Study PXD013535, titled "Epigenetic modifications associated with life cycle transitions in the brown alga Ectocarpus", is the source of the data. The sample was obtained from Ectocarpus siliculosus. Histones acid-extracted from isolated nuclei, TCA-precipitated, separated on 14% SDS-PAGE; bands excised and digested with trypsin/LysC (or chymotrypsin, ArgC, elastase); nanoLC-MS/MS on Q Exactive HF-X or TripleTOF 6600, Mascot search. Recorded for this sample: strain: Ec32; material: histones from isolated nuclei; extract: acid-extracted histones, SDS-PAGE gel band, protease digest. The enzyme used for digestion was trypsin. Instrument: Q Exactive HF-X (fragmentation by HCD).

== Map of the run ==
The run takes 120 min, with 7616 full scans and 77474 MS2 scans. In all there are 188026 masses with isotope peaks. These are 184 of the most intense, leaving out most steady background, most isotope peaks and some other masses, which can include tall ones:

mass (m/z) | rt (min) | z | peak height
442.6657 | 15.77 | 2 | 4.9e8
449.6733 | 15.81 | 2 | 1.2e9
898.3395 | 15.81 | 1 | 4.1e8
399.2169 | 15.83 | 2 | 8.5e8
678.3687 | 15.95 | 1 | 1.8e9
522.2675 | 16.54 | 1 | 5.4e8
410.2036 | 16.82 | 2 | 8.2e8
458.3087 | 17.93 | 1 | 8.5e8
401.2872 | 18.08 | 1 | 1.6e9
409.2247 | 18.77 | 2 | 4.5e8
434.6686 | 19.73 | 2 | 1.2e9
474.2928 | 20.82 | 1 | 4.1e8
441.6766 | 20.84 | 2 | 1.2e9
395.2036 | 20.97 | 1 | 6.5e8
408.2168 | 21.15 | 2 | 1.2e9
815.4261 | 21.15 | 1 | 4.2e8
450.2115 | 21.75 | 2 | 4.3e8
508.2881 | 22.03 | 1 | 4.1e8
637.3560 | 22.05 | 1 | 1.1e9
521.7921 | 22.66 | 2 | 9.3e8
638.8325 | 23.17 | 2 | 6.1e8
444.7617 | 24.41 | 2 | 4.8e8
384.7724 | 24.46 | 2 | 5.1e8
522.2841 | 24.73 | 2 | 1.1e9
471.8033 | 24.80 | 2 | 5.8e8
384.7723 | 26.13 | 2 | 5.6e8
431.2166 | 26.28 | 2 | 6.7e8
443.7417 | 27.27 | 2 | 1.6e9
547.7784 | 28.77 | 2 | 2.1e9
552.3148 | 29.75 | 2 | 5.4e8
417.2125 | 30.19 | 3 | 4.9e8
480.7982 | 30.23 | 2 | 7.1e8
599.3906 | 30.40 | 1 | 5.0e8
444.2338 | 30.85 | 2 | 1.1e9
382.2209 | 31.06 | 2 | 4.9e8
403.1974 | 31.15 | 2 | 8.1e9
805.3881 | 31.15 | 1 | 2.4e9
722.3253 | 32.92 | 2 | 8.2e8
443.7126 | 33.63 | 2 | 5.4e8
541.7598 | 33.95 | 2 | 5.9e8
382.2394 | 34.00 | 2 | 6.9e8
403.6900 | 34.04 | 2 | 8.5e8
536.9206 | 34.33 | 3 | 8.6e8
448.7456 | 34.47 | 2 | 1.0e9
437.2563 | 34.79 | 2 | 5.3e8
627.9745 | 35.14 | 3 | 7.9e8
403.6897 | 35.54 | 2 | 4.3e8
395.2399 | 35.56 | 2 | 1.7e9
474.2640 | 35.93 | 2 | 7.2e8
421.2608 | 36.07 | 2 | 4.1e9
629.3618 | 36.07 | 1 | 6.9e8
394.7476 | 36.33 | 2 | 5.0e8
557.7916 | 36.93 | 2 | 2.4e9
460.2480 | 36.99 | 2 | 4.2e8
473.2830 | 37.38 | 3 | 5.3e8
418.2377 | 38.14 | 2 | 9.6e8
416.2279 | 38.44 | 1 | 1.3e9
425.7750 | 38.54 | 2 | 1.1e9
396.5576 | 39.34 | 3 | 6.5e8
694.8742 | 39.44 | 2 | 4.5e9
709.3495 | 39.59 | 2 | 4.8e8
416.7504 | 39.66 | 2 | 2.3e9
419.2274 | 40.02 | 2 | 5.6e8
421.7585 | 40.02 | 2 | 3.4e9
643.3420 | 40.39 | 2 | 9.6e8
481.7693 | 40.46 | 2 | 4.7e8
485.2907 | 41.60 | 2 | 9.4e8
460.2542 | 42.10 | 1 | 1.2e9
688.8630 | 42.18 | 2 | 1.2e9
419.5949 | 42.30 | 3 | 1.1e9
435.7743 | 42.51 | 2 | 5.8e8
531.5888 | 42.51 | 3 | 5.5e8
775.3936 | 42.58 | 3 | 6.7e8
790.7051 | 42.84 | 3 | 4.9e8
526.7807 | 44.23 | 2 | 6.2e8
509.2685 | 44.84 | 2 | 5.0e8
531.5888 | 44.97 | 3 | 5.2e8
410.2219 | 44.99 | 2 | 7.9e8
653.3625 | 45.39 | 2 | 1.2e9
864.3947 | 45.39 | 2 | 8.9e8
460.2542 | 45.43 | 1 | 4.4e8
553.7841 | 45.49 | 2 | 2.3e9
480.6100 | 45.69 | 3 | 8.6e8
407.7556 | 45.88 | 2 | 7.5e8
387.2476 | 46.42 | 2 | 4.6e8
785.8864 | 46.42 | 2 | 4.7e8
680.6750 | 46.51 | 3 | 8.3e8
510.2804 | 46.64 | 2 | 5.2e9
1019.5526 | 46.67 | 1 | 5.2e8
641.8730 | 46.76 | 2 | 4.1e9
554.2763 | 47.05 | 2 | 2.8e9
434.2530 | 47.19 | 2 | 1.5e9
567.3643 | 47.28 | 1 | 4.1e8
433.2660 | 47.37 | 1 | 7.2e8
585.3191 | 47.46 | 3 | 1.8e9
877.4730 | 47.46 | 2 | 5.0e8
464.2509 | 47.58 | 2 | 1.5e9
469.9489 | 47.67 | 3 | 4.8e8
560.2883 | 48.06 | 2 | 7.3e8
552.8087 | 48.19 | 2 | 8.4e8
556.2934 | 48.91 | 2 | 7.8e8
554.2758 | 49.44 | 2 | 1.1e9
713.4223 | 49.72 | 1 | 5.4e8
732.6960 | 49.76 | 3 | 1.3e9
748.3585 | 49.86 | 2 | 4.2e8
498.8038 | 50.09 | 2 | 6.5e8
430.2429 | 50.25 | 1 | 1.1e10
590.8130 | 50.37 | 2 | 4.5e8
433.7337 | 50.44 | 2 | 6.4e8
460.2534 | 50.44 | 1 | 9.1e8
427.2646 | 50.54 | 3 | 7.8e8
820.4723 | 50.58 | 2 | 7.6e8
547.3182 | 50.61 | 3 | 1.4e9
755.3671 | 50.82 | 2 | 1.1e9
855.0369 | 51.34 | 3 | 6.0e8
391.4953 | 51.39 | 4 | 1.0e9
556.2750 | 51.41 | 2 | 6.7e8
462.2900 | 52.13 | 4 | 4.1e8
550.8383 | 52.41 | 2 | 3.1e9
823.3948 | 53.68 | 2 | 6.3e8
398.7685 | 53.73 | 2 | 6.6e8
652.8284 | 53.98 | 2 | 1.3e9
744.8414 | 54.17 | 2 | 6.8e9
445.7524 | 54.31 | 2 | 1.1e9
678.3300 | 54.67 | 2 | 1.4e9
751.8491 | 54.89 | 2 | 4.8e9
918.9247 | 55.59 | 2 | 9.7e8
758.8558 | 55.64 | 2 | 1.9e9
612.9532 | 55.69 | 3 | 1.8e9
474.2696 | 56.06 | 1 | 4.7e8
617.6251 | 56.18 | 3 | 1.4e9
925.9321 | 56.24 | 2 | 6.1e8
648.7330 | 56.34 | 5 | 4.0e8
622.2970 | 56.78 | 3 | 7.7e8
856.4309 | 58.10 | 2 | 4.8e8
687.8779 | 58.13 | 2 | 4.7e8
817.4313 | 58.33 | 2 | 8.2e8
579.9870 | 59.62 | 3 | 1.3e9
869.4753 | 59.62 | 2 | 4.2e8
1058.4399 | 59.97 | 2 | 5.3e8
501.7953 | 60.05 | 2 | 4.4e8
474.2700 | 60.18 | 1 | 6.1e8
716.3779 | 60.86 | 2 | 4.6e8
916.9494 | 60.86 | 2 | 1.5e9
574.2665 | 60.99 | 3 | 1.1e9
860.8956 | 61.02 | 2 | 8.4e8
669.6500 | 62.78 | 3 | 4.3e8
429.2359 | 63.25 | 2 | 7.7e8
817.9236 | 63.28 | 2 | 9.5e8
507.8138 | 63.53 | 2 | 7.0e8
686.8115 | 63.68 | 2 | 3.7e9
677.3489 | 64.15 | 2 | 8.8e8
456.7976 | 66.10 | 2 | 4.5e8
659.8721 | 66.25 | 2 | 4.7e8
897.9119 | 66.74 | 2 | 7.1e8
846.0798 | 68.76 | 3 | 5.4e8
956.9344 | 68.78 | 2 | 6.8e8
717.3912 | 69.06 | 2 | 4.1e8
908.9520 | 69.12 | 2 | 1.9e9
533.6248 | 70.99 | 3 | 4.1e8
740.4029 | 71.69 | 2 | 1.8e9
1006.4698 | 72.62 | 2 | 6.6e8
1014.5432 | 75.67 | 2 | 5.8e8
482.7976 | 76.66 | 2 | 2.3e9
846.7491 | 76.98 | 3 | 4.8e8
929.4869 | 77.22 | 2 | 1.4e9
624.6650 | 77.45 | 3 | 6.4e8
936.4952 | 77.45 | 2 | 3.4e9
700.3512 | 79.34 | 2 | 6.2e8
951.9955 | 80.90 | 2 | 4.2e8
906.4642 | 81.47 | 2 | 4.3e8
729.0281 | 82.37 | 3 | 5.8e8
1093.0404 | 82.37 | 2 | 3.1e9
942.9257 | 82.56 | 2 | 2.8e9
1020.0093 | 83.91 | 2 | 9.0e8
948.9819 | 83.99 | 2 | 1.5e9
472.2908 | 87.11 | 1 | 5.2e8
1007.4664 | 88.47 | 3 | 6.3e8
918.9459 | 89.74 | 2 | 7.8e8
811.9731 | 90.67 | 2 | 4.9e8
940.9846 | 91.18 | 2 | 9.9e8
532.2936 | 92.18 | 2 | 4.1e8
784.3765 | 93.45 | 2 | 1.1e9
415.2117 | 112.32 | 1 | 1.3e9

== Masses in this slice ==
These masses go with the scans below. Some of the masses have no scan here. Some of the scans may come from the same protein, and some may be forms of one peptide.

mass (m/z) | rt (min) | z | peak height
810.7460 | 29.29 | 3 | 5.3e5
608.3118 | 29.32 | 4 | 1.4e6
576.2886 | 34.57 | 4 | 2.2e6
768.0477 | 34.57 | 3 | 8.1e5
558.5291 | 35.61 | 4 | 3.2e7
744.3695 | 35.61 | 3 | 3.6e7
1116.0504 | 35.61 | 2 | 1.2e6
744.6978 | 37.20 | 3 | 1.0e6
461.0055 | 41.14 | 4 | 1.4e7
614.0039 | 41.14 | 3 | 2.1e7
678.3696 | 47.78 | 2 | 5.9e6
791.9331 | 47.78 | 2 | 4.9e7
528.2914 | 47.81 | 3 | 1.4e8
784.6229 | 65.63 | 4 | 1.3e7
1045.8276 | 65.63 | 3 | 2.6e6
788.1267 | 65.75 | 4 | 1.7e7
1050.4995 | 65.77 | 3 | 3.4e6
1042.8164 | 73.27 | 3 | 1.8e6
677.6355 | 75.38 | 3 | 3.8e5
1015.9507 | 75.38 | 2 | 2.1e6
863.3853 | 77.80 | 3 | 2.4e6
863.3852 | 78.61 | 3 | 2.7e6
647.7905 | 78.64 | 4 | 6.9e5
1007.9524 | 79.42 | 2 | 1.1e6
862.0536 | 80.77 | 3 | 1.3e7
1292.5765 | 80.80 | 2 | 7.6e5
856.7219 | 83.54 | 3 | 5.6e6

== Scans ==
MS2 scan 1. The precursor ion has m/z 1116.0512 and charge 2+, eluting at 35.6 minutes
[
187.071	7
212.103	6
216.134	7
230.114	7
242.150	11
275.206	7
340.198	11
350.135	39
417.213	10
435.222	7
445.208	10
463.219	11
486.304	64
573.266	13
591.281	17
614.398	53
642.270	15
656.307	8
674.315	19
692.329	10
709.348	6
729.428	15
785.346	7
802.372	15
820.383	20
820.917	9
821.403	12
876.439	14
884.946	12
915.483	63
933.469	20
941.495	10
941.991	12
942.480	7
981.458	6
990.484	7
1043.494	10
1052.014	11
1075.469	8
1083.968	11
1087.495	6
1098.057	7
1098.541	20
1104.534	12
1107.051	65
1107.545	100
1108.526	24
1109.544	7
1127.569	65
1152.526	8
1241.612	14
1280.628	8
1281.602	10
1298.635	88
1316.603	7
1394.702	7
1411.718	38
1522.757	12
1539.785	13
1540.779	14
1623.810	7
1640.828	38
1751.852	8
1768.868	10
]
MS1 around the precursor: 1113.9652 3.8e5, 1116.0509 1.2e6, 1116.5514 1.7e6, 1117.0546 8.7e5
Candidate peptides:
- EGYLQTQIGNPDGEDKPNKK - 99%
Ions assigned: 1107.55 parent-NH3++ | 1298.64 y12 | 1127.57 y10 | 1107.05 parent-H2O++ | 486.30 y4 | 915.48 y8 | 614.40 y5 | 350.14 b3 | 1411.72 y13 | 1640.83 y15 | 933.47 b8 | 820.38 b7 | 674.32 b6-H2O | 591.28 b5 | 802.37 b7-H2O | 729.43 y6 | 642.27 internal-PDGEDK | 876.44 y16-NH3++ | 1241.61 y11 | 1540.78 y14 iso1 | 573.27 b5-H2O | 1539.79 y14 | 941.99 y17++ iso1 | 884.95 y16++ | 1522.76 y14-NH3 | 1104.53 b10 | 242.15 internal-LQ | 340.20 internal-KPN | 463.22 b4 | 445.21 b4-H2O | 1768.87 y16 | 1281.60 y12-NH3 | 692.33 b6 | 941.50 y17++ | 820.92 y15++ | 1280.63 y12-H2O | 1751.85 y16-NH3 | 435.22 a4 | 1394.70 y13-NH3 | 1623.81 y15-NH3 | 1316.60 b12 | 990.48 b9 | 275.21 y2 | 187.07 b2 | 230.11 internal-QT | 212.10 internal-NP

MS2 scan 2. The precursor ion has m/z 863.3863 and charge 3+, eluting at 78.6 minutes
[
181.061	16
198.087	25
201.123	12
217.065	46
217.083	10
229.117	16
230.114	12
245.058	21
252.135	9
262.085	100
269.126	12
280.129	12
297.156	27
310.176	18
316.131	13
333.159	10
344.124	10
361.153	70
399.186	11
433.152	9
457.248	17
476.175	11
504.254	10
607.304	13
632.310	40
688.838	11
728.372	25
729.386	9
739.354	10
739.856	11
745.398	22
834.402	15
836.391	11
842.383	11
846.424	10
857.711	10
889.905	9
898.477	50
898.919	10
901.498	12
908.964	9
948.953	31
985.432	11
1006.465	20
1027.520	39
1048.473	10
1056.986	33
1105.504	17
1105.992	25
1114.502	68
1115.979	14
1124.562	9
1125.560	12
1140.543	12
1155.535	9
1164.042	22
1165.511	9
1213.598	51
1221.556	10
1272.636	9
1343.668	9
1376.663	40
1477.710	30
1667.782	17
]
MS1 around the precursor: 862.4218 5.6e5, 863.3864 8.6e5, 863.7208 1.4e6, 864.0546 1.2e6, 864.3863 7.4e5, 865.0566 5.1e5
Candidate peptides:
- M[+15.9949]NVDTDTQW[+3.9949]TYWEGIRDFYK - 90%
Ions assigned: 262.09 b2 | 361.15 b3 | 1114.50 y17++ | 1213.60 y9 | 898.48 y7 | 1376.66 y10 | 1027.52 y8 | 1056.99 y16++ | 948.95 y14++ | 1477.71 y11 | 297.16 b3-CH4SO | 728.37 y5 | 198.09 b2-CH4SO | 1105.99 y17-NH3++ | 1164.04 y18++ | 245.06 b2-NH3 | 1006.47 y15++ | 310.18 y2 | 1667.78 y12 | 457.25 y3 | 1105.50 y17-H2O++ | 834.40 y12++ | 316.13 internal-WE | 607.30 y9++ | 230.11 internal-TQ | 688.84 y10++ | 739.86 y11++ iso1 | 333.16 a3 | 739.35 y11++ | 857.71 parent-NH3+++ | 217.08 internal-DT | 1048.47 y16-NH3++ | 344.12 b3-NH3 | 889.91 y13-NH3++

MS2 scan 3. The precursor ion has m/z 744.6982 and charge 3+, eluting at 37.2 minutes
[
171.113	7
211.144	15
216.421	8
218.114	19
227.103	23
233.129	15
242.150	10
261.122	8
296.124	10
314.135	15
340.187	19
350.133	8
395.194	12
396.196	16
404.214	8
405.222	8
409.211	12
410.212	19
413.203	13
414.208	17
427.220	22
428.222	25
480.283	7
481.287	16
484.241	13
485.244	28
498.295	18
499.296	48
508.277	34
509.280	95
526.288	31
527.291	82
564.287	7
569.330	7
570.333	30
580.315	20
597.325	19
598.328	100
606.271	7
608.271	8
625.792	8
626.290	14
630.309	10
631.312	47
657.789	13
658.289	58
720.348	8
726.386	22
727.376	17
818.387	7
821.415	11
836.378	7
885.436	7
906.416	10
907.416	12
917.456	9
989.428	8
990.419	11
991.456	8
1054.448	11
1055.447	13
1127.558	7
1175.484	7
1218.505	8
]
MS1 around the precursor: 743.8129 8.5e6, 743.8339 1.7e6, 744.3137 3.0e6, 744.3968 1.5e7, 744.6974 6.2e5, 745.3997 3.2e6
Candidate peptides:
- EGYLQTQ[+0.9840]IGNPDGEDKPNKK - 20%
- EGYLQTQIGN[+0.9840]PDGEDKPNKK - 10%
- something unlisted - 70%
Localization is not certain.
Ions assigned for the first candidate: 821.42 y15++ | 991.46 b9 | 350.13 b3 | 1127.56 y10 | 885.44 y16++ | 564.29 y10++

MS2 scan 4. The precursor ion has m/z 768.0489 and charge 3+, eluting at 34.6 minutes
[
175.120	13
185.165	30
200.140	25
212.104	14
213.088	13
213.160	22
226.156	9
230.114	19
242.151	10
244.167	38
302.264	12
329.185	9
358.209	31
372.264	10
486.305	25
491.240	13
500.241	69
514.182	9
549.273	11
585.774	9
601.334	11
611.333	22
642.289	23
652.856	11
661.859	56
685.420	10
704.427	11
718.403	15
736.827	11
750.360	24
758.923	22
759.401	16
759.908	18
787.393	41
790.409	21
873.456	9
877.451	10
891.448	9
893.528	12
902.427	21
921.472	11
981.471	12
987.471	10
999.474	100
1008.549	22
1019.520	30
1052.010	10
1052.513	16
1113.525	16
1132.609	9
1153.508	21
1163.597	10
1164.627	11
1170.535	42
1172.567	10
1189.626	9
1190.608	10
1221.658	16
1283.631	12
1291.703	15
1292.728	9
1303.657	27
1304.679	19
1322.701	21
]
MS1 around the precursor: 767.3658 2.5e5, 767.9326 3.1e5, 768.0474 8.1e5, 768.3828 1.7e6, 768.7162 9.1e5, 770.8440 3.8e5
Candidate peptides:
- AKEGYLQTQIGNPDGEDKPNK - 95%
- AKEGYLQTQIGNPDGEDKNPK - 5%
These differ by one swap of neighbours.
Ions assigned for the first candidate: 999.47 y9 | 500.24 y9++ | 1170.54 y11 | 787.39 y7 | 358.21 y3 | 1019.52 b9 | 1303.66 b12 | 200.14 b2 | 486.31 y4 | 902.43 y8 | 1153.51 y11-NH3 | 790.41 b7 | 230.11 internal-QT | 1052.51 y19++ iso1 | 1113.53 y10 | 212.10 internal-NP | 491.24 y9-H2O++ | 213.09 internal-PD | 1283.63 y12 | 981.47 y9-H2O | 549.27 b5 | 601.33 y5 | 1052.01 y19++ | 242.15 internal-LQ | 877.45 y16++ | 987.47 y18++ | 329.19 b3 | 1132.61 b10 | 1189.63 b11 | 226.16 internal-KP | 585.77 y11++ | 891.45 b8 | 873.46 b8-H2O | 514.18 internal-PDGED

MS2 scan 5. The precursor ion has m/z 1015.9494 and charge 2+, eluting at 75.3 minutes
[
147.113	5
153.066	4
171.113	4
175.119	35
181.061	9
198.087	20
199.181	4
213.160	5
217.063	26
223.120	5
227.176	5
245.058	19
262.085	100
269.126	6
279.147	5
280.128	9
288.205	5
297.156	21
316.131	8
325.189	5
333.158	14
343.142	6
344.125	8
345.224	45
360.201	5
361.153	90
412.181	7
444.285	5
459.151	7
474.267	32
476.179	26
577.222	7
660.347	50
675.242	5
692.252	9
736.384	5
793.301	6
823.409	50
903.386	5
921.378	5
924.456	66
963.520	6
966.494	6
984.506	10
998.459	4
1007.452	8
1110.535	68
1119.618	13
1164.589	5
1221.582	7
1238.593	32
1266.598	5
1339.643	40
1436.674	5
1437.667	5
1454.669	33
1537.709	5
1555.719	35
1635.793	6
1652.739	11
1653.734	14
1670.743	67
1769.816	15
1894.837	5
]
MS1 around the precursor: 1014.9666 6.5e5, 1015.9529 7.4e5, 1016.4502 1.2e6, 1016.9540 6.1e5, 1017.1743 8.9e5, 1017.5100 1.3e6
Against scan 2, this peptide measures about 557.25 Da lighter. Shared peaks include scan 2's b2 and b3. Shifted by that mass: that scan's y12 to 1110.54 (y8 here).
Candidate peptides:
- M[+15.9949]NVDTDTQWTYWEGIR - 99%
Ions assigned: 262.09 b2 | 361.15 b3 | 1110.54 y8 | 1670.74 y13 | 924.46 y7 | 823.41 y6 | 660.35 y5 | 345.22 y3 | 1339.64 y10 | 1555.72 y12 | 175.12 y1 | 1454.67 y11 | 474.27 y4 | 1238.59 y9 | 476.18 b4 | 297.16 b3-CH4SO | 198.09 b2-CH4SO | 245.06 b2-NH3 | 1769.82 y14 | 1653.73 y13-H2O iso1 | 333.16 a3 | 1652.74 y13-H2O | 692.25 b6 | 344.13 b3-NH3 | 316.13 internal-WE | 459.15 b4-NH3 | 412.18 b4-CH4SO | 577.22 b5 | 343.14 b3-H2O | 793.30 b7 | 288.21 y2 | 1537.71 y12-H2O | 171.11 internal-GI

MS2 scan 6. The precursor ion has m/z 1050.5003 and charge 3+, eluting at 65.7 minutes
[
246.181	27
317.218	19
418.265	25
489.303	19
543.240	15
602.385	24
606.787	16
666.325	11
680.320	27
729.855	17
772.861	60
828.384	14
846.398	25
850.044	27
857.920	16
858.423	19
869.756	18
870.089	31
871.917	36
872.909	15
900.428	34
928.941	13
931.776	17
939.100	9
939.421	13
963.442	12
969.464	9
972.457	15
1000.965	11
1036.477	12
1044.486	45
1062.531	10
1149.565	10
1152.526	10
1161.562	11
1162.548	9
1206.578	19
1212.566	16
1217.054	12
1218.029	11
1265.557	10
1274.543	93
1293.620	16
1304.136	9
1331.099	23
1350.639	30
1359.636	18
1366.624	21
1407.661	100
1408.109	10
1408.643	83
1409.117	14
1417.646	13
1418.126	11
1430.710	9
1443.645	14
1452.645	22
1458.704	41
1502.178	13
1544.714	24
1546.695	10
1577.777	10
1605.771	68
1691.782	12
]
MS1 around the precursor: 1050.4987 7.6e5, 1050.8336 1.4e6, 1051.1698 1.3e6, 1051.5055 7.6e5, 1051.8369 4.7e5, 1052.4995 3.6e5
Candidate peptides:
- LGADADERPC[+71.0371]IFVFHGGSGSSEEDIATAVK - 70%
- something unlisted - 30%
Ions assigned: 1407.66 y15 | 1274.54 b24++ | 1605.77 b14 | 772.86 y16++ | 1044.49 b20++ | 1458.70 b13 | 871.92 b15++ | 900.43 b16++ | 1350.64 y14 | 680.32 b12++ | 246.18 y2 | 846.40 y17++ | 418.27 y4 | 1544.71 y16 | 602.39 y6 | 1331.10 b25++ | 1452.65 b28++ | 1366.62 b26++ | 317.22 y3 | 489.30 y5 | 1206.58 y12 | 1359.64 b12 | 729.86 b13++ | 606.79 b11++ | 1212.57 b11 | 1293.62 y13 | 972.46 b18++ | 543.24 b6 | 1443.65 b28-H2O++ | 828.38 b8 | 928.94 b17++ | 1502.18 b29++ | 1691.78 y17 | 1217.05 b23++ | 963.44 b18-H2O++ | 1000.97 b19++ | 1161.56 y22++ | 1152.53 b22++ | 1062.53 y10 | 1577.78 a14 | 1265.56 b24-H2O++ | 1149.57 y11 | 1430.71 a13 | 1304.14 y24++ | 969.46 y19++

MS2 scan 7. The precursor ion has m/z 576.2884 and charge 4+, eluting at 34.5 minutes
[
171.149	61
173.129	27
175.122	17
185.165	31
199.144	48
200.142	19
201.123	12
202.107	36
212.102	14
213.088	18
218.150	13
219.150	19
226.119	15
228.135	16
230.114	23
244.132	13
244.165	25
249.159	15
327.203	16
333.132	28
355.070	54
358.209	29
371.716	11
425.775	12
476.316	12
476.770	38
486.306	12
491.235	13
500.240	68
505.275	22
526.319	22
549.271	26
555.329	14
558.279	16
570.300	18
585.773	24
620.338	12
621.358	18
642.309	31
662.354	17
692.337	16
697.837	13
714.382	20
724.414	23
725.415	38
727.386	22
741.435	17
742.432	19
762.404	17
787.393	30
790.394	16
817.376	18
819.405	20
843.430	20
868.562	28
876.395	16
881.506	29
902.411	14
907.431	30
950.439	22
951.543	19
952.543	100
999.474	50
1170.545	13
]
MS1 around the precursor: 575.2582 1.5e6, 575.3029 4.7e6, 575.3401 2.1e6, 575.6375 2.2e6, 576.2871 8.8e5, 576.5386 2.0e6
Same neutral mass as scan 4, at another charge and at about the same time. Recurring here: that scan's y3, y4, y7, y8, y9, y9++, y11 and y11++.
Candidate peptides:
- AKEGYLQTQIGNPDGEDKPNK - 99%
Ions assigned: 500.24 y9++ | 999.47 y9 | 642.31 y12++ | 787.39 y7 | 358.21 y3 | 549.27 b5 | 585.77 y11++ | 200.14 b2 | 662.35 b6 | 790.39 b7 | 692.34 b13-NH3++ | 902.41 y8 | 491.24 y9-H2O++ | 697.84 y13-NH3++ | 1170.55 y11 | 244.13 y6+++ | 486.31 y4

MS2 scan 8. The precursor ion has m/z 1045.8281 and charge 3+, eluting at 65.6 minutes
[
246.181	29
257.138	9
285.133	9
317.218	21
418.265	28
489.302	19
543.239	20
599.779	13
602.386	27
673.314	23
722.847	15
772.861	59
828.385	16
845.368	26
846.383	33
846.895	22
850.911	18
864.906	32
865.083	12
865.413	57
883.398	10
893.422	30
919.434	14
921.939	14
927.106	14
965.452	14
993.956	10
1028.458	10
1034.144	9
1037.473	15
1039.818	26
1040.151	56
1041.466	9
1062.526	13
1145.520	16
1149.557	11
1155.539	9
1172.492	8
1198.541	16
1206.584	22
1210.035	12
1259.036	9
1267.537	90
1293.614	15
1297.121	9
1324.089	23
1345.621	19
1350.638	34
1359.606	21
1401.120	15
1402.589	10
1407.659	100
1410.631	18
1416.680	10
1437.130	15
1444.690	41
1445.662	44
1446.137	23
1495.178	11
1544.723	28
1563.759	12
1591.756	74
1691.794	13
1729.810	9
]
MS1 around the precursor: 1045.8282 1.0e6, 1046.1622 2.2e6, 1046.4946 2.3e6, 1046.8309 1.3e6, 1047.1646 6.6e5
Candidate peptides:
- LGADADERPC[+57.0215]IFVFHGGSGSSEEDIATAVK - 99%
Ions assigned: 1407.66 y15 | 1267.54 b24++ | 1591.76 b14 | 772.86 y16++ | 865.41 b15++ iso1 | 1040.15 parent-NH3+++ | 1445.66 b28++ | 1444.69 b13 | 1350.64 y14 | 864.91 b15++ | 893.42 b16++ | 246.18 y2 | 418.27 y4 | 1544.72 y16 | 602.39 y6 | 1039.82 parent-H2O+++ | 673.31 b12++ | 1324.09 b25++ | 1206.58 y12 | 1359.61 b26++ | 317.22 y3 | 543.24 b6 | 489.30 y5 | 1345.62 b12 | 828.39 b8 | 1145.52 b22++ | 1198.54 b11 | 722.85 b13++ | 1037.47 b20++ | 1437.13 b28-NH3++ | 1401.12 b27-H2O++ | 1293.61 y13 | 921.94 b17++ | 965.45 b18++ | 599.78 b11++ | 1691.79 y17 | 1062.53 y10 | 1210.04 b23++ | 1563.76 a14 | 1495.18 b29++ | 1149.56 y11 | 1028.46 b20-H2O++ | 993.96 b19++ | 1297.12 y24++ | 285.13 internal-FH | 257.14 internal-FH-CO | 1259.04 b24-NH3++

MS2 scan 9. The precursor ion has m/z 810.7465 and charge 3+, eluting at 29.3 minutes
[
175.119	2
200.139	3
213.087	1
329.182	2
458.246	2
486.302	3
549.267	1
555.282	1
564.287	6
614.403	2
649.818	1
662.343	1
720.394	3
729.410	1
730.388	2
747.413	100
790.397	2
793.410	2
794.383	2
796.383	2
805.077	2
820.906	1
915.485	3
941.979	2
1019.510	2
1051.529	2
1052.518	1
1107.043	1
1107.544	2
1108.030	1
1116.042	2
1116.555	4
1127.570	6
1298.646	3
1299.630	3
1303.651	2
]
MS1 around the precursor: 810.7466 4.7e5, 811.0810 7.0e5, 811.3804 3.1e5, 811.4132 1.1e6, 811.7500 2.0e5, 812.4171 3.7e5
Against scan 4, the neutral mass is about 128.09 Da heavier. Shared peaks include scan 4's b2, b3, b5, b7, b9 and b12. Moved by the same mass, divided by the ion's charge: scan 4's y3 to 486.30 (y4 here), y4 to 614.40 (y5 here), y7 to 915.49 (y8 here), y9 to 1127.57 (y10 here), y9++ to 564.29 (y10++ here).
Candidate peptides:
- AKEGYLQTQIGNPDGEDKPNKK - 99%
Ions assigned: 1127.57 y10 | 564.29 y10++ | 915.49 y8 | 200.14 b2 | 1298.65 y12 | 486.30 y4 | 805.08 parent-NH3+++ | 1303.65 b12 | 1019.51 b9 | 614.40 y5 | 1107.54 y20-NH3++ | 1116.04 y20++ | 329.18 b3 | 1051.53 y19++ | 458.25 y8++ | 790.40 b7 | 649.82 y12++ | 555.28 y10-H2O++ | 820.91 y15++ | 549.27 b5 | 662.34 b6 | 1107.04 y20-H2O++

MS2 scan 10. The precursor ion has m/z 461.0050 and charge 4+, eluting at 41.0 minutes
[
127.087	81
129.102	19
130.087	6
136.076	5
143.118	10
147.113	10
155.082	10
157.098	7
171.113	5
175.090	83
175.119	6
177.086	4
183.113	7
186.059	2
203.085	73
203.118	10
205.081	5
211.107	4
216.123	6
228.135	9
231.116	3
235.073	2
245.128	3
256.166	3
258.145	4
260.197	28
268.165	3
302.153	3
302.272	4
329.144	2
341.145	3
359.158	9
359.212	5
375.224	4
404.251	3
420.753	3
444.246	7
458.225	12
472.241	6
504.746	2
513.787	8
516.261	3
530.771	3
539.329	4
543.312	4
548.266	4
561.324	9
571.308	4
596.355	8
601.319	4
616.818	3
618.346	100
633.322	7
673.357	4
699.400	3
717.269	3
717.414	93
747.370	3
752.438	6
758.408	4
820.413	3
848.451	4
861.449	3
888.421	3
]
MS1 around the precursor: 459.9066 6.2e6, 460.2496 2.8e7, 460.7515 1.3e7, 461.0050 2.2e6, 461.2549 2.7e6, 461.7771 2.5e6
Candidate peptides:
- LNPGILATHQEYVKEK at M+1 - 90%
Ions assigned: 129.10 y1-H2O | 147.11 y1 | 228.14 b2 | 130.09 y1-NH3 | 136.08 imm Y | 258.15 y2-H2O | 758.41 y13++ | 211.11 b2-NH3 | 673.36 y11++ | 530.77 y8++ | 616.82 y10++ | 404.25 y3

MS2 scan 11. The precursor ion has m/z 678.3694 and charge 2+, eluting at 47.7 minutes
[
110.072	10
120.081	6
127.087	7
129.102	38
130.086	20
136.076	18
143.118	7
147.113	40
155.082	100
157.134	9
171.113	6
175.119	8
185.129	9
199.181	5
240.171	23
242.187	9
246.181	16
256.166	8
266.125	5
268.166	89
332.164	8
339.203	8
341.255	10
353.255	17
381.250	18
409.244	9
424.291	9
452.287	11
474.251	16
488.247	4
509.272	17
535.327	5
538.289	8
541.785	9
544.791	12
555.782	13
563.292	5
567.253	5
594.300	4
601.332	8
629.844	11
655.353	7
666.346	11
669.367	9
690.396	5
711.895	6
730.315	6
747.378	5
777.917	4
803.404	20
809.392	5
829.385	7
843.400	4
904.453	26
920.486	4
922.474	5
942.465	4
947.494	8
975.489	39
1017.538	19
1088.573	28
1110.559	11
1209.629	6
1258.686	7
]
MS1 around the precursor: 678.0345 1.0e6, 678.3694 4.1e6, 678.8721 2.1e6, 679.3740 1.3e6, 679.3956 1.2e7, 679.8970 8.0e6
Candidate peptides:
- PGILATHQEYVK - 99%
Ions assigned: 155.08 b2 | 268.17 b3 | 147.11 y1 | 975.49 y8 | 129.10 y1-H2O | 1088.57 y9 | 904.45 y7 | 240.17 a3 | 130.09 y1-NH3 | 803.40 y6 | 136.08 imm Y | 381.25 b4 | 353.26 a4 | 246.18 y2 | 474.25 b9++ | 555.78 b10++ | 544.79 y9++ | 1110.56 b10 | 629.84 y11++ | 452.29 b5 | 666.35 y5 | 110.07 imm H | 424.29 a5 | 157.13 internal-LA-CO | 185.13 internal-LA | 409.24 y3 | 669.37 parent-H2O++ | 947.49 b9 | 601.33 y10++ | 538.29 y4 | 1258.69 y11 | 127.09 a2 | 143.12 internal-GI-CO | 171.11 internal-GI | 1209.63 b11 | 535.33 b6-H2O | 266.13 internal-HQ | 690.40 b7 | 488.25 y8++

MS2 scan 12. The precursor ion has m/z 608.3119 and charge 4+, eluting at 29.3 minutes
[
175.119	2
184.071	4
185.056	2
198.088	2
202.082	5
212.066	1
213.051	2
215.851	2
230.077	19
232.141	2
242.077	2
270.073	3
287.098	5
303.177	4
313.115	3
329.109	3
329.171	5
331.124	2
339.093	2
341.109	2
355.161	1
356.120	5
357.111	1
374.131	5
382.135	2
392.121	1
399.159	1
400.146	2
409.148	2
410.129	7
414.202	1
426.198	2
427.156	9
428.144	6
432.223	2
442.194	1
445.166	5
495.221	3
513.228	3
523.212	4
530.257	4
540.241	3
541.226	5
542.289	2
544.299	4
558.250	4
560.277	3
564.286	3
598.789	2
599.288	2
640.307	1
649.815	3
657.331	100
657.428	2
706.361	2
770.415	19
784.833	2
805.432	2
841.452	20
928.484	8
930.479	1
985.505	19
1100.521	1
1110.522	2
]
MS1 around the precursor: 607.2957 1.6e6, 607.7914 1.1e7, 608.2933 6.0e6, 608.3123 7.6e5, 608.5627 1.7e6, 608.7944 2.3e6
Relative to scan 7, this peptide measures about 128.09 Da heavier. Shifted by that mass, divided by the ion's charge: scan 7's y9++ to 564.29 (y10++ here), y11++ to 649.82 (y12++ here), y12++ to 706.36 (y13++ here).
Candidate peptides:
- AKEGYLQTQIGNPDGEDKPNKK - 60%
- something unlisted - 40%
Ions assigned: 841.45 y7-NH3 | 564.29 y10++ | 649.82 y12++ | 1110.52 y10-NH3 | 706.36 y13++
Further peaks fit a co-eluting peptide: NDGSALPQEAGR [z=2] - 175.12 y1 | 230.08 b2 | 232.14 y2 | 287.10 b3 | 303.18 y3 | 374.13 b4 | 432.22 y4 | 445.17 b5 | 558.25 b6 | 560.28 y5 | 657.33 y6 | 770.42 y7 | 928.48 y9 | 985.51 y10

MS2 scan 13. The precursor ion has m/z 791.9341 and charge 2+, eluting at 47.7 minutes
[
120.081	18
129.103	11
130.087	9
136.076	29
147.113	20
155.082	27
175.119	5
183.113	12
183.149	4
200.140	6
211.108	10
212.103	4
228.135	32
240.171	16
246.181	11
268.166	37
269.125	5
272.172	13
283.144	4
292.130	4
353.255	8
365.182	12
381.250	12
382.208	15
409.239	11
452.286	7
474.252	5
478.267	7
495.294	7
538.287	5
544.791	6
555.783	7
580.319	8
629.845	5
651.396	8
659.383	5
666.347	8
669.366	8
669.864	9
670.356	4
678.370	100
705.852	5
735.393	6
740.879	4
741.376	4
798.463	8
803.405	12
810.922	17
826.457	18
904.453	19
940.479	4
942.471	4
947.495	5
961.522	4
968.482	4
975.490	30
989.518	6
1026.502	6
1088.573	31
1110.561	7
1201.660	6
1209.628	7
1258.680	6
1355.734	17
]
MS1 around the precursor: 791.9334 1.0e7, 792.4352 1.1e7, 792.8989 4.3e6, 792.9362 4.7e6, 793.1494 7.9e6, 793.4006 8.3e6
Compared with scan 11, this peptide measures about 227.13 Da heavier. The two peak together, so the shorter may have broken off the longer in the ion source. Recurring here: that scan's y5, y6, y7, y8, y9, y9++, y11 and y11++. Moved by the same mass: scan 11's b2 to 382.21 (b4 here), b3 to 495.29 (b5 here).
Candidate peptides:
- LNPGILATHQEYVK - 99%
Ions assigned: 678.37 y12++ | 268.17 internal-PGI | 228.14 b2 | 1088.57 y9 | 975.49 y8 | 136.08 imm Y | 155.08 internal-PG | 147.11 y1 | 904.45 y7 | 1355.73 y12 | 382.21 b4 | 803.41 y6 | 381.25 internal-PGIL | 365.18 b4-NH3 | 246.18 y2 | 129.10 y1-H2O | 211.11 b2-NH3 | 669.86 y12-NH3++ | 130.09 y1-NH3 | 669.37 y12-H2O++ | 666.35 y5 | 495.29 b5 | 452.29 internal-PGILA | 478.27 b5-NH3 | 735.39 y13++ | 544.79 y9++ | 200.14 a2 | 1258.68 y11 | 1201.66 y10 | 629.85 y11++ | 538.29 y4 | 269.13 internal-NPG | 212.10 internal-NP

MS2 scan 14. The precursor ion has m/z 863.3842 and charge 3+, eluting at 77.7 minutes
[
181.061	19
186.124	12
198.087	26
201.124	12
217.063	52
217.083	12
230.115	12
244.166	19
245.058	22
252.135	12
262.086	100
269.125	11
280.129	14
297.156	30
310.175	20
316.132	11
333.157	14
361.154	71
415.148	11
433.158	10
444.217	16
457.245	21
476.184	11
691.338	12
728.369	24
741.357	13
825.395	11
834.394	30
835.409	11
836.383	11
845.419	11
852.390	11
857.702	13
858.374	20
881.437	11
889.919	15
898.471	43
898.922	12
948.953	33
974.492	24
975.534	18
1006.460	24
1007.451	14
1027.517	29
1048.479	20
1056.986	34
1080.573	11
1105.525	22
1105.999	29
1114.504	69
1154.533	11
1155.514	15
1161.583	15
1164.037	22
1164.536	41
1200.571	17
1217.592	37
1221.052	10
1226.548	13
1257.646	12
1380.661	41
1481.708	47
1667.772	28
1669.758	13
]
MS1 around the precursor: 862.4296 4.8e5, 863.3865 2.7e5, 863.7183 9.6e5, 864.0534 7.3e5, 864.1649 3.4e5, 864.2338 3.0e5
Same precursor as scan 2. A modification may sit on another residue here, which would move the fragments between the two sites. Shared peaks include scan 2's y8, y12, y12++, y14++, y15++, y16++, y17++ and y18++.
Candidate peptides:
- M[+15.9949]NVDTDTQWTYW[+3.9949]EGIRDFYK - 90%
Ions assigned: 262.09 b2 | 361.15 b3 | 1114.50 y17++ | 1481.71 y11 | 898.47 y7 | 1380.66 y10 | 1164.54 y18++ iso1 | 1217.59 y9 | 1056.99 y16++ | 948.95 y14++ | 834.39 y12++ | 297.16 b3-CH4SO | 1106.00 y17-NH3++ | 1027.52 y8 | 1667.77 y12 | 198.09 b2-CH4SO | 728.37 y5 | 1006.46 y15++ | 1164.04 y18++ | 245.06 b2-NH3 | 457.25 y3 | 1048.48 y16-NH3++ | 310.18 y2 | 1200.57 y9-NH3 | 1155.51 y18-NH3++ | 889.92 y13-NH3++ | 333.16 a3 | 741.36 y11++ | 857.70 parent-NH3+++ | 217.08 internal-DT | 230.12 internal-TQ | 476.18 b4 | 825.40 y12-H2O++ | 433.16 internal-DTDT | 1221.05 y19++

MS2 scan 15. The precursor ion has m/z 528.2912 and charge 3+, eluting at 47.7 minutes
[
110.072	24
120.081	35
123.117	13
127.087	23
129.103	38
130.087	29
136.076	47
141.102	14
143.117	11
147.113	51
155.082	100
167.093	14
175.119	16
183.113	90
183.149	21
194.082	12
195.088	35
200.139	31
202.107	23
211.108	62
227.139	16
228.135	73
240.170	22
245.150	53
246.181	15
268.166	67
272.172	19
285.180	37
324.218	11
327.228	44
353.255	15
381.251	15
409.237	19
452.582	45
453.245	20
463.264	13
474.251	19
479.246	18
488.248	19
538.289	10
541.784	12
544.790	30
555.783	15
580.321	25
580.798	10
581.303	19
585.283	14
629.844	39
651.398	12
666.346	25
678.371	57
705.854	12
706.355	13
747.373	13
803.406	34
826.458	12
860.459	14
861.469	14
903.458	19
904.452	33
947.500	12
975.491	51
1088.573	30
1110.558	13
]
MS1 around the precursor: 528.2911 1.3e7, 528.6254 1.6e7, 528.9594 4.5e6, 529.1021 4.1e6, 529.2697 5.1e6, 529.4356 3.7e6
Same neutral mass as scan 13, at another charge and at about the same time. The peaks in common include scan 13's y5, y6, y7, y8, y9, y9++, y11++ and y12++.
Candidate peptides:
- LNPGILATHQEYVK - 99%
Ions assigned: 228.14 b2 | 268.17 internal-PGI | 211.11 b2-NH3 | 678.37 y12++ | 975.49 y8 | 147.11 y1 | 136.08 imm Y | 452.58 y12+++ | 629.84 y11++ | 129.10 y1-H2O | 803.41 y6 | 904.45 y7 | 200.14 a2 | 544.79 y9++ | 1088.57 y9 | 130.09 y1-NH3 | 666.35 y5 | 110.07 imm H | 488.25 y8++ | 479.25 y8-H2O++ | 381.25 internal-PGIL | 246.18 y2 | 538.29 y4

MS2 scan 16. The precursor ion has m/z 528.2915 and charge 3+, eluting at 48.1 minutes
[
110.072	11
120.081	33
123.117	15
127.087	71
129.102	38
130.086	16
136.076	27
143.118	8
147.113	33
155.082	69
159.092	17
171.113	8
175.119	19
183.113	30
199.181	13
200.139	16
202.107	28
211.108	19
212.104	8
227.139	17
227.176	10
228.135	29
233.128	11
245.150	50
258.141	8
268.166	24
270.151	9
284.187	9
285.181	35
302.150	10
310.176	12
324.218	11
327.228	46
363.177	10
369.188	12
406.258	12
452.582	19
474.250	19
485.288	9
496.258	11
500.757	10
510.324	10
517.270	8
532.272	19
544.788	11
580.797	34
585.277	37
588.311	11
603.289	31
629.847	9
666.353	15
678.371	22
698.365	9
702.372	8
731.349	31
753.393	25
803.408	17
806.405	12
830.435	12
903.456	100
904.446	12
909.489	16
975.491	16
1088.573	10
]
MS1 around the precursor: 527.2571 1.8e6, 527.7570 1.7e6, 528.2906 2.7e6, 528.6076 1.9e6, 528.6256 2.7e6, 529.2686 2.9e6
The same precursor as scan 15 and at about the same time. The peaks in common include scan 15's y6, y7, y8, y9, y9++, y11++, y12++ and y12+++.
Candidate peptides:
- LNPGILATHQEYVK - 99%
Ions assigned: 129.10 y1-H2O | 147.11 y1 | 228.14 b2 | 136.08 imm Y | 678.37 y12++ | 452.58 y12+++ | 211.11 b2-NH3 | 803.41 y6 | 975.49 y8 | 200.14 a2 | 130.09 y1-NH3 | 666.35 y5 | 904.45 y7 | 544.79 y9++ | 110.07 imm H | 1088.57 y9 | 629.85 y11++
Further peaks fit a co-eluting peptide: RVAM[+15.9949]EAGVSGLWYK [z=3] - 310.18 y2 | 474.25 b4 | 496.26 y3 | 603.29 b5 | 731.35 b7 | 753.39 y6 | 909.49 y8

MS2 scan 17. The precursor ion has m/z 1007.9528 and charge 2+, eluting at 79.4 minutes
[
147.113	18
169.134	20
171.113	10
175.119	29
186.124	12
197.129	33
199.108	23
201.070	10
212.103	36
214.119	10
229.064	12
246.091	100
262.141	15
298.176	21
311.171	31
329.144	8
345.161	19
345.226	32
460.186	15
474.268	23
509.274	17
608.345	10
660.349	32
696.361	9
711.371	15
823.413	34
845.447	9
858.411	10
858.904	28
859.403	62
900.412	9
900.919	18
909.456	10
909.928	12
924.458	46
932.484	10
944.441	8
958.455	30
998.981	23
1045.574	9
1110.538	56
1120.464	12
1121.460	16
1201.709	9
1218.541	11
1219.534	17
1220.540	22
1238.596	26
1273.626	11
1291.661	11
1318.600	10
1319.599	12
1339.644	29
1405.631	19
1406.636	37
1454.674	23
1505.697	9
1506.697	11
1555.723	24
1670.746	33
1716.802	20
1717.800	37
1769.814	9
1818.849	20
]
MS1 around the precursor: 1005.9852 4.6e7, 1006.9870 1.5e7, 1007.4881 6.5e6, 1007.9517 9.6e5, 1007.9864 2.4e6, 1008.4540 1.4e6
Compared with scan 5, this peptide measures about 15.99 Da lighter. Recurring here: that scan's y7, y8, y9, y10, y11, y12, y13 and y14. Shifted by that mass: scan 5's b2 to 246.09, b3 to 345.16, b4 to 460.19.
Candidate peptides:
- MNVDTDTQWTYWEGIR - 99%
Ions assigned: 246.09 b2 | 1110.54 y8 | 924.46 y7 | 823.41 y6 | 1670.75 y13 | 660.35 y5 | 345.23 y3 | 175.12 y1 | 1339.64 y10 | 1238.60 y9 | 1555.72 y12 | 1454.67 y11 | 474.27 y4 | 345.16 b3 | 460.19 b4 | 229.06 b2-NH3 | 1769.81 y14 | 329.14 internal-NVD

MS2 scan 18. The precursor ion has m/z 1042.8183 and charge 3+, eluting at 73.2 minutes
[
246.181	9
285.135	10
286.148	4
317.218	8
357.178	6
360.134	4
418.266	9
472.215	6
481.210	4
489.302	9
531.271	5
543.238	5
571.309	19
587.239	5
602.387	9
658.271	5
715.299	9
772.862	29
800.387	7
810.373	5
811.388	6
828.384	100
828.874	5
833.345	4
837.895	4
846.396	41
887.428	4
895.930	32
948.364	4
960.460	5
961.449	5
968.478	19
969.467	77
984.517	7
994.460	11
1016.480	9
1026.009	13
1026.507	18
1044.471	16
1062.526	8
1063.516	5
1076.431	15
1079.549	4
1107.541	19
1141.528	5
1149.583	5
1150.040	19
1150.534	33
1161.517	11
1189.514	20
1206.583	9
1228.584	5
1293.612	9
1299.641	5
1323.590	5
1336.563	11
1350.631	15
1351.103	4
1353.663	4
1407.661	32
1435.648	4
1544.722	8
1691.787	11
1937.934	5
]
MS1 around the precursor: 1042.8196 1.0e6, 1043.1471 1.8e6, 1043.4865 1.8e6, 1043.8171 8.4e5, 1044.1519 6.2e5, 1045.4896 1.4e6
Against scan 8, this peptide measures about 9.03 Da lighter. Shared peaks include that scan's y10, y12, y13, y14, y15, y16, y16++ and y17. Moved by the same mass: that scan's b11 to 1189.51, b13 to 1435.65.
Candidate peptides:
- LGADADERPC[+47.9847]IFVFHGGSGSSEEDIATAVK - 90%
Ions assigned: 828.38 b8 | 969.47 y19++ | 846.40 y17++ | 1150.53 y22++ iso1 | 895.93 y18++ | 1407.66 y15 | 772.86 y16++ | 1189.51 b11 | 1150.04 y22++ | 1026.51 y20++ iso1 | 1076.43 b10 | 1350.63 y14 | 1026.01 y20++ | 1161.52 a11 | 1691.79 y17 | 285.14 internal-FH | 418.27 y4 | 1206.58 y12 | 1293.61 y13 | 489.30 y5 | 246.18 y2 | 602.39 y6 | 1544.72 y16 | 317.22 y3 | 1062.53 y10 | 800.39 a8 | 472.22 internal-ADER | 357.18 b4 | 810.37 b8-H2O | 543.24 b6 | 1937.93 y19 | 1141.53 y22-NH3++ | 531.27 internal-FVFH | 960.46 y19-H2O++ | 1435.65 b13

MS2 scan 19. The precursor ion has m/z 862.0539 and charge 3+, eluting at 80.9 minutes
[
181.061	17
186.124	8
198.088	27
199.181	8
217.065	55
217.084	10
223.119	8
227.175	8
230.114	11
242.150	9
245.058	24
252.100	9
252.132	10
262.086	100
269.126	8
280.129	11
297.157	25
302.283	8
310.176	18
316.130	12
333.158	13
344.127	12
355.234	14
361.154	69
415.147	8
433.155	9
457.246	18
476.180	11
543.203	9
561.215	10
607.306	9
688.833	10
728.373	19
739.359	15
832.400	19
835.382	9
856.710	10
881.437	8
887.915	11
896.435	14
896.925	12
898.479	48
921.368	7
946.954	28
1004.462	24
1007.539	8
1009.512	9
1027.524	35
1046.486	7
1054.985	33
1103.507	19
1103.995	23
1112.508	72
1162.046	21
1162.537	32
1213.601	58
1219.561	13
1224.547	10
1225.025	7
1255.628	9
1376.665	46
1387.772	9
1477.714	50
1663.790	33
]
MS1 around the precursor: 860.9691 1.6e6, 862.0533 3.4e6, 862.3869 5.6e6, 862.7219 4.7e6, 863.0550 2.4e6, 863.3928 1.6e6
Relative to scan 14, the neutral mass is about 3.99 Da lighter. Shared peaks include that scan's b2, b3, b4, y2, y3, y5, y7 and y8. Moved by the same mass, divided by the ion's charge: scan 14's y9 to 1213.60, y10 to 1376.67, y11 to 1477.71, y11++ to 739.36, y12 to 1663.79.
Candidate peptides:
- M[+15.9949]NVDTDTQWTYWEGIRDFYK - 99%
Ions assigned: 262.09 b2 | 1112.51 y17++ | 361.15 b3 | 1213.60 y9 | 1477.71 y11 | 898.48 y7 | 1376.67 y10 | 1027.52 y8 | 1663.79 y12 | 1054.99 y16++ | 946.95 y14++ | 198.09 b2-CH4SO | 297.16 b3-CH4SO | 245.06 b2-NH3 | 1004.46 y15++ | 1104.00 y17-NH3++ | 1162.05 y18++ | 728.37 y5 | 832.40 y12++ | 1103.51 y17-H2O++ | 310.18 y2 | 457.25 y3 | 739.36 y11++ | 896.44 y13++ | 333.16 a3 | 344.13 b3-NH3 | 316.13 internal-WE | 230.11 internal-TQ | 476.18 b4 | 887.92 y13-NH3++ | 688.83 y10++ | 217.08 internal-DT | 1009.51 y8-H2O | 433.16 internal-DTDT | 607.31 y9++ | 921.37 b8 | 1046.49 y16-NH3++

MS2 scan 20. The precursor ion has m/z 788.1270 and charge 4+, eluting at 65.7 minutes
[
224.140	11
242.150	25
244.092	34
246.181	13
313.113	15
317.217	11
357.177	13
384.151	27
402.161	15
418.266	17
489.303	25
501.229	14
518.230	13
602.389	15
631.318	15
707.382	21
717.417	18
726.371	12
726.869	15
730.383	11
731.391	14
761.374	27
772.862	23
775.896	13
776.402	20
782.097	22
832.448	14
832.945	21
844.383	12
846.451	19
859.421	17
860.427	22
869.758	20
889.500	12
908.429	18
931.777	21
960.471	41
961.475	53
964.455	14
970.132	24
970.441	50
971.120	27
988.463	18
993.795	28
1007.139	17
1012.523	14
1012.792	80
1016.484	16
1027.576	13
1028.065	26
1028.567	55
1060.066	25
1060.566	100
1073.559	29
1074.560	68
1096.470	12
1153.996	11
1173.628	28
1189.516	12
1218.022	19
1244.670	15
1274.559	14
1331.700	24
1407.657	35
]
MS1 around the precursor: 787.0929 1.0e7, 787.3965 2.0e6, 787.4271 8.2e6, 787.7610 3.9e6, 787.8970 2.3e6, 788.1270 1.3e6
Candidate peptides:
- LGADADERPC[+71.0371]IFVFHGGSGSSEEDIATAVK - 35%
- something unlisted - 65%
Ions assigned: 1012.79 y29+++ | 960.47 y19-H2O++ | 1407.66 y15 | 244.09 internal-GAD | 993.80 y28+++ | 489.30 y5 | 242.15 b3 | 970.13 y27+++ | 772.86 y16++ | 931.78 y26+++ | 869.76 y24+++ | 846.45 y8 | 717.42 y7 | 418.27 y4 | 602.39 y6 | 1274.56 b24++ | 246.18 y2 | 357.18 b4 | 224.14 b3-H2O | 317.22 y3

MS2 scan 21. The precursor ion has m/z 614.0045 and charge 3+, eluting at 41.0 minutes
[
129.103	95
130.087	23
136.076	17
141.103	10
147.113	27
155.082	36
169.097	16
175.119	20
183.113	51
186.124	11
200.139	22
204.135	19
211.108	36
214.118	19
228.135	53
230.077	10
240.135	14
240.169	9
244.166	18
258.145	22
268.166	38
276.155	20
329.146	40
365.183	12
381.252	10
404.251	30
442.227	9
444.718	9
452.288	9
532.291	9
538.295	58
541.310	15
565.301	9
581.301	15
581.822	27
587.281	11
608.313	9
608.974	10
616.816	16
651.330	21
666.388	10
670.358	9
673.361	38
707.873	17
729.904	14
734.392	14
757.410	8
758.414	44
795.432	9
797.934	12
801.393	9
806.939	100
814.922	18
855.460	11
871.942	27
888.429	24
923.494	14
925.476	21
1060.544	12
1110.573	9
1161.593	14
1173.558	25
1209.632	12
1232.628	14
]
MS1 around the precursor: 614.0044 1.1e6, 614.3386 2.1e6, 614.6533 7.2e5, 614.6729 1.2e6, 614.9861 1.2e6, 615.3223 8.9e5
Against scan 13, the neutral mass is about 257.14 Da heavier. The peaks in common include scan 13's b2 and y1. Shifted by that mass: that scan's y4 to 795.43 (y6 here), y5 to 923.49 (y7 here), y6 to 1060.54 (y8 here), y7 to 1161.59 (y9 here), y8 to 1232.63 (y10 here).
Candidate peptides:
- LNPGILATHQEYVKEK - 99%
Ions assigned: 806.94 y14++ | 129.10 y1-H2O | 538.30 y14+++ | 228.14 b2 | 758.41 y13++ | 268.17 internal-PGI | 673.36 y11++ | 155.08 internal-PG | 211.11 b2-NH3 | 404.25 y3 | 147.11 y1 | 130.09 y1-NH3 | 258.15 y2-H2O | 200.14 a2 | 276.16 y2 | 136.08 imm Y | 616.82 y10++ | 581.30 y9++ | 729.90 y12++ | 1161.59 y9 | 923.49 y7 | 1232.63 y10 | 1060.54 y8 | 797.93 y14-H2O++ | 365.18 b4-NH3 | 666.39 y5 | 381.25 internal-PGIL | 795.43 y6 | 452.29 internal-PGILA
Further peaks fit a co-eluting peptide: VNDVLKGEVSMEHTVGK [z=3] - 204.14 y2 | 214.12 b2 | 329.15 b3 | 541.31 y5 | 670.36 y6 | 801.39 y7 | 855.46 b8 | 888.43 y8 | 1173.56 y11

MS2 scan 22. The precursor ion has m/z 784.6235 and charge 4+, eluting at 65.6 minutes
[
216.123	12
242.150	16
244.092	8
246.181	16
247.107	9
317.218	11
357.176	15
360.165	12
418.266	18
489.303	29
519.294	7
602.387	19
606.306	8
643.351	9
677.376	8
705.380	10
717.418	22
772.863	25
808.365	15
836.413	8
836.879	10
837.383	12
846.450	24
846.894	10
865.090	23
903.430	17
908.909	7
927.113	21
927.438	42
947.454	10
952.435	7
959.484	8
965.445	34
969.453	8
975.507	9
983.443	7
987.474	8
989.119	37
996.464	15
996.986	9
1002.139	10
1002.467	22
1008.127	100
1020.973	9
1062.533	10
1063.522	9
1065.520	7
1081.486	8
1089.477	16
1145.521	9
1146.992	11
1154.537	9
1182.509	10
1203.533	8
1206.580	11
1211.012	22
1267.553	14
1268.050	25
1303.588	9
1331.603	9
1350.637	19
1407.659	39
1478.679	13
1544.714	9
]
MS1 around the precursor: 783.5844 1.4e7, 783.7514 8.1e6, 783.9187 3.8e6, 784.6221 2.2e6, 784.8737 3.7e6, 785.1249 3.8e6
The same neutral mass as scan 8, in a different charge state and at about the same time. The peaks in common include scan 8's y5, y6, y10, y12, y14, y15, y16 and y16++.
Candidate peptides:
- LGADADERPC[+57.0215]IFVFHGGSGSSEEDIATAVK - 99%
Ions assigned: 1008.13 y29+++ | 1407.66 y15 | 989.12 y28+++ | 965.45 b18++ | 489.30 y5 | 1268.05 b24++ iso1 | 772.86 y16++ | 846.45 y8 | 865.09 y24+++ | 717.42 y7 | 927.11 y26+++ | 602.39 y6 | 1350.64 y14 | 418.27 y4 | 903.43 y25+++ | 242.15 b3 | 246.18 y2 | 357.18 b4 | 1267.55 b24++ | 837.38 y17-H2O++ | 1206.58 y12 | 317.22 y3 | 1062.53 y10 | 975.51 y9 | 1544.71 y16 | 1145.52 b22++ | 1154.54 y22++ | 244.09 internal-GAD | 969.45 y19++
Further peaks fit a co-eluting peptide: EALM[+15.9949]TTVHAM[+15.9949]TATQMVVDGTSK [z=3] - 606.31 y6 | 705.38 y7 | 836.41 y8 | 1065.52 y10

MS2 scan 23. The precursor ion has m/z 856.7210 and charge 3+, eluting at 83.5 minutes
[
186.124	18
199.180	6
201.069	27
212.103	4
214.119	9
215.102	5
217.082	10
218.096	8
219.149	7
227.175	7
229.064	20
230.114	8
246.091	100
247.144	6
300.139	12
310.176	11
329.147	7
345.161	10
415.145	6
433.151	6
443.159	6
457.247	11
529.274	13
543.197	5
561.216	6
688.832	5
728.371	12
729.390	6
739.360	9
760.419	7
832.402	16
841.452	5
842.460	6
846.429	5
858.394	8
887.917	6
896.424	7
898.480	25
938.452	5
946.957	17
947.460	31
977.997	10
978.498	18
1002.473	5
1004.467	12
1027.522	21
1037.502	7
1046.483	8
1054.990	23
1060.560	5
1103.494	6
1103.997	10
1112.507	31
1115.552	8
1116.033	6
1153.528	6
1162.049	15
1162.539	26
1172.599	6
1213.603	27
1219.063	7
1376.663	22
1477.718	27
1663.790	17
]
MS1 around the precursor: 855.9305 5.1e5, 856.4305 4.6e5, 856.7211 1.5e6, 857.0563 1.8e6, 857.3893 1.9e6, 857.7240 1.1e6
Compared with scan 19, this peptide measures about 16.00 Da lighter. The peaks in common include that scan's y12, y12++, y13++, y14++, y15++, y16++, y17++ and y18++. Moved by the same mass: scan 19's b2 to 246.09, b3 to 345.16.
Candidate peptides:
- MNVDTDTQWTYWEGIRDFYK - 99%
Ions assigned: 246.09 b2 | 1112.51 y17++ | 947.46 y14++ iso1 | 1477.72 y11 | 1213.60 y9 | 898.48 y7 | 1054.99 y16++ | 1376.66 y10 | 1027.52 y8 | 229.06 b2-NH3 | 186.12 internal-NV-CO | 1663.79 y12 | 946.96 y14++ | 832.40 y12++ | 1162.05 y18++ | 1004.47 y15++ | 728.37 y5 | 457.25 y3 | 310.18 y2 | 345.16 b3 | 217.08 internal-DT | 1104.00 y17-NH3++ | 214.12 internal-NV | 739.36 y11++ | 218.10 a2 | 230.11 internal-TQ | 1046.48 y16-NH3++ | 896.42 y13++ | 1219.06 y19++ | 329.15 internal-NVD | 1153.53 y18-NH3++ | 443.16 b4-NH3 | 887.92 y13-NH3++ | 1103.49 y17-H2O++ | 938.45 y14-NH3++ | 841.45 y6 | 215.10 internal-VD | 688.83 y10++ | 212.10 internal-TQ-H2O

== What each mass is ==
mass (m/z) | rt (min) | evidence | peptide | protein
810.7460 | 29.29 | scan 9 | AKEGYLQTQIGNPDGEDKPNKK | fructose-bisphosphate aldolase (D7FJY2)
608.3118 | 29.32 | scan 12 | AKEGYLQTQIGNPDGEDKPNKK (uncertain) | fructose-bisphosphate aldolase (D7FJY2), if the peptide is right
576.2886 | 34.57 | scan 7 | AKEGYLQTQIGNPDGEDKPNK | fructose-bisphosphate aldolase (D7FJY2)
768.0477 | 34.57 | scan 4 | AKEGYLQTQIGNPDGEDKPNK | fructose-bisphosphate aldolase (D7FJY2)
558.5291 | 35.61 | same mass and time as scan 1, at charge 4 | EGYLQTQIGNPDGEDKPNKK | fructose-bisphosphate aldolase (D7FJY2)
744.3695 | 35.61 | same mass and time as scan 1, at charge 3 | EGYLQTQIGNPDGEDKPNKK | fructose-bisphosphate aldolase (D7FJY2)
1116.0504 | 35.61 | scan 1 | EGYLQTQIGNPDGEDKPNKK | fructose-bisphosphate aldolase (D7FJY2)
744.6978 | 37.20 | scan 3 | EGYLQTQ[+0.9840]IGNPDGEDKPNKK (only a guess) | fructose-bisphosphate aldolase (D7FJY2), if the peptide is right
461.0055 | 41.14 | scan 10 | LNPGILATHQEYVKEK at M+1 | fructose-bisphosphate aldolase (D7FJY2)
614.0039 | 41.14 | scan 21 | LNPGILATHQEYVKEK | fructose-bisphosphate aldolase (D7FJY2)
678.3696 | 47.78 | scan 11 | PGILATHQEYVK | fructose-bisphosphate aldolase (D7FJY2)
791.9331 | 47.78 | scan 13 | LNPGILATHQEYVK | fructose-bisphosphate aldolase (D7FJY2)
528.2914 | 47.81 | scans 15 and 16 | LNPGILATHQEYVK | fructose-bisphosphate aldolase (D7FJY2)
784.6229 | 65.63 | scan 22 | LGADADERPC[+57.0215]IFVFHGGSGSSEEDIATAVK | fructose-bisphosphate aldolase (D7FJY2)
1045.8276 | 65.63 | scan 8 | LGADADERPC[+57.0215]IFVFHGGSGSSEEDIATAVK | fructose-bisphosphate aldolase (D7FJY2)
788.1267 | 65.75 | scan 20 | LGADADERPC[+71.0371]IFVFHGGSGSSEEDIATAVK (only a guess) | fructose-bisphosphate aldolase (D7FJY2), if the peptide is right
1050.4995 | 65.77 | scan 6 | LGADADERPC[+71.0371]IFVFHGGSGSSEEDIATAVK (uncertain) | fructose-bisphosphate aldolase (D7FJY2), if the peptide is right
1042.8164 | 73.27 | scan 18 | LGADADERPC[+47.9847]IFVFHGGSGSSEEDIATAVK | fructose-bisphosphate aldolase (D7FJY2)
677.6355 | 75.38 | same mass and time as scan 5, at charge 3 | M[+15.9949]NVDTDTQWTYWEGIR | fructose-bisphosphate aldolase (D7FJY2)
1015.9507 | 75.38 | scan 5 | M[+15.9949]NVDTDTQWTYWEGIR | fructose-bisphosphate aldolase (D7FJY2)
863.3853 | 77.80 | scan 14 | M[+15.9949]NVDTDTQWTYW[+3.9949]EGIRDFYK | fructose-bisphosphate aldolase (D7FJY2)
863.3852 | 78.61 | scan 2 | M[+15.9949]NVDTDTQW[+3.9949]TYWEGIRDFYK | fructose-bisphosphate aldolase (D7FJY2)
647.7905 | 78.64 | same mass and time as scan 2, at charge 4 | M[+15.9949]NVDTDTQW[+3.9949]TYWEGIRDFYK | fructose-bisphosphate aldolase (D7FJY2)
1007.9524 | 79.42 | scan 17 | MNVDTDTQWTYWEGIR | fructose-bisphosphate aldolase (D7FJY2)
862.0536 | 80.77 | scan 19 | M[+15.9949]NVDTDTQWTYWEGIRDFYK | fructose-bisphosphate aldolase (D7FJY2)
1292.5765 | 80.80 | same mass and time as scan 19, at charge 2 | M[+15.9949]NVDTDTQWTYWEGIRDFYK | fructose-bisphosphate aldolase (D7FJY2)
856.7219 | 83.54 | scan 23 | MNVDTDTQWTYWEGIRDFYK | fructose-bisphosphate aldolase (D7FJY2)

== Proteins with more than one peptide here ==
- Scans 1, 2, 4, 5, 7, 8, 9, 10, 11, 13, 14, 15, 16, 17, 18, 19, 21, 22 and 23: 9 peptides of fructose-bisphosphate aldolase (Esi_0138_0072, D7FJY2). These scans cover residues 192-237 and 243-284 of its 320 residues. Scans 3, 6, 12 and 20 may belong here too.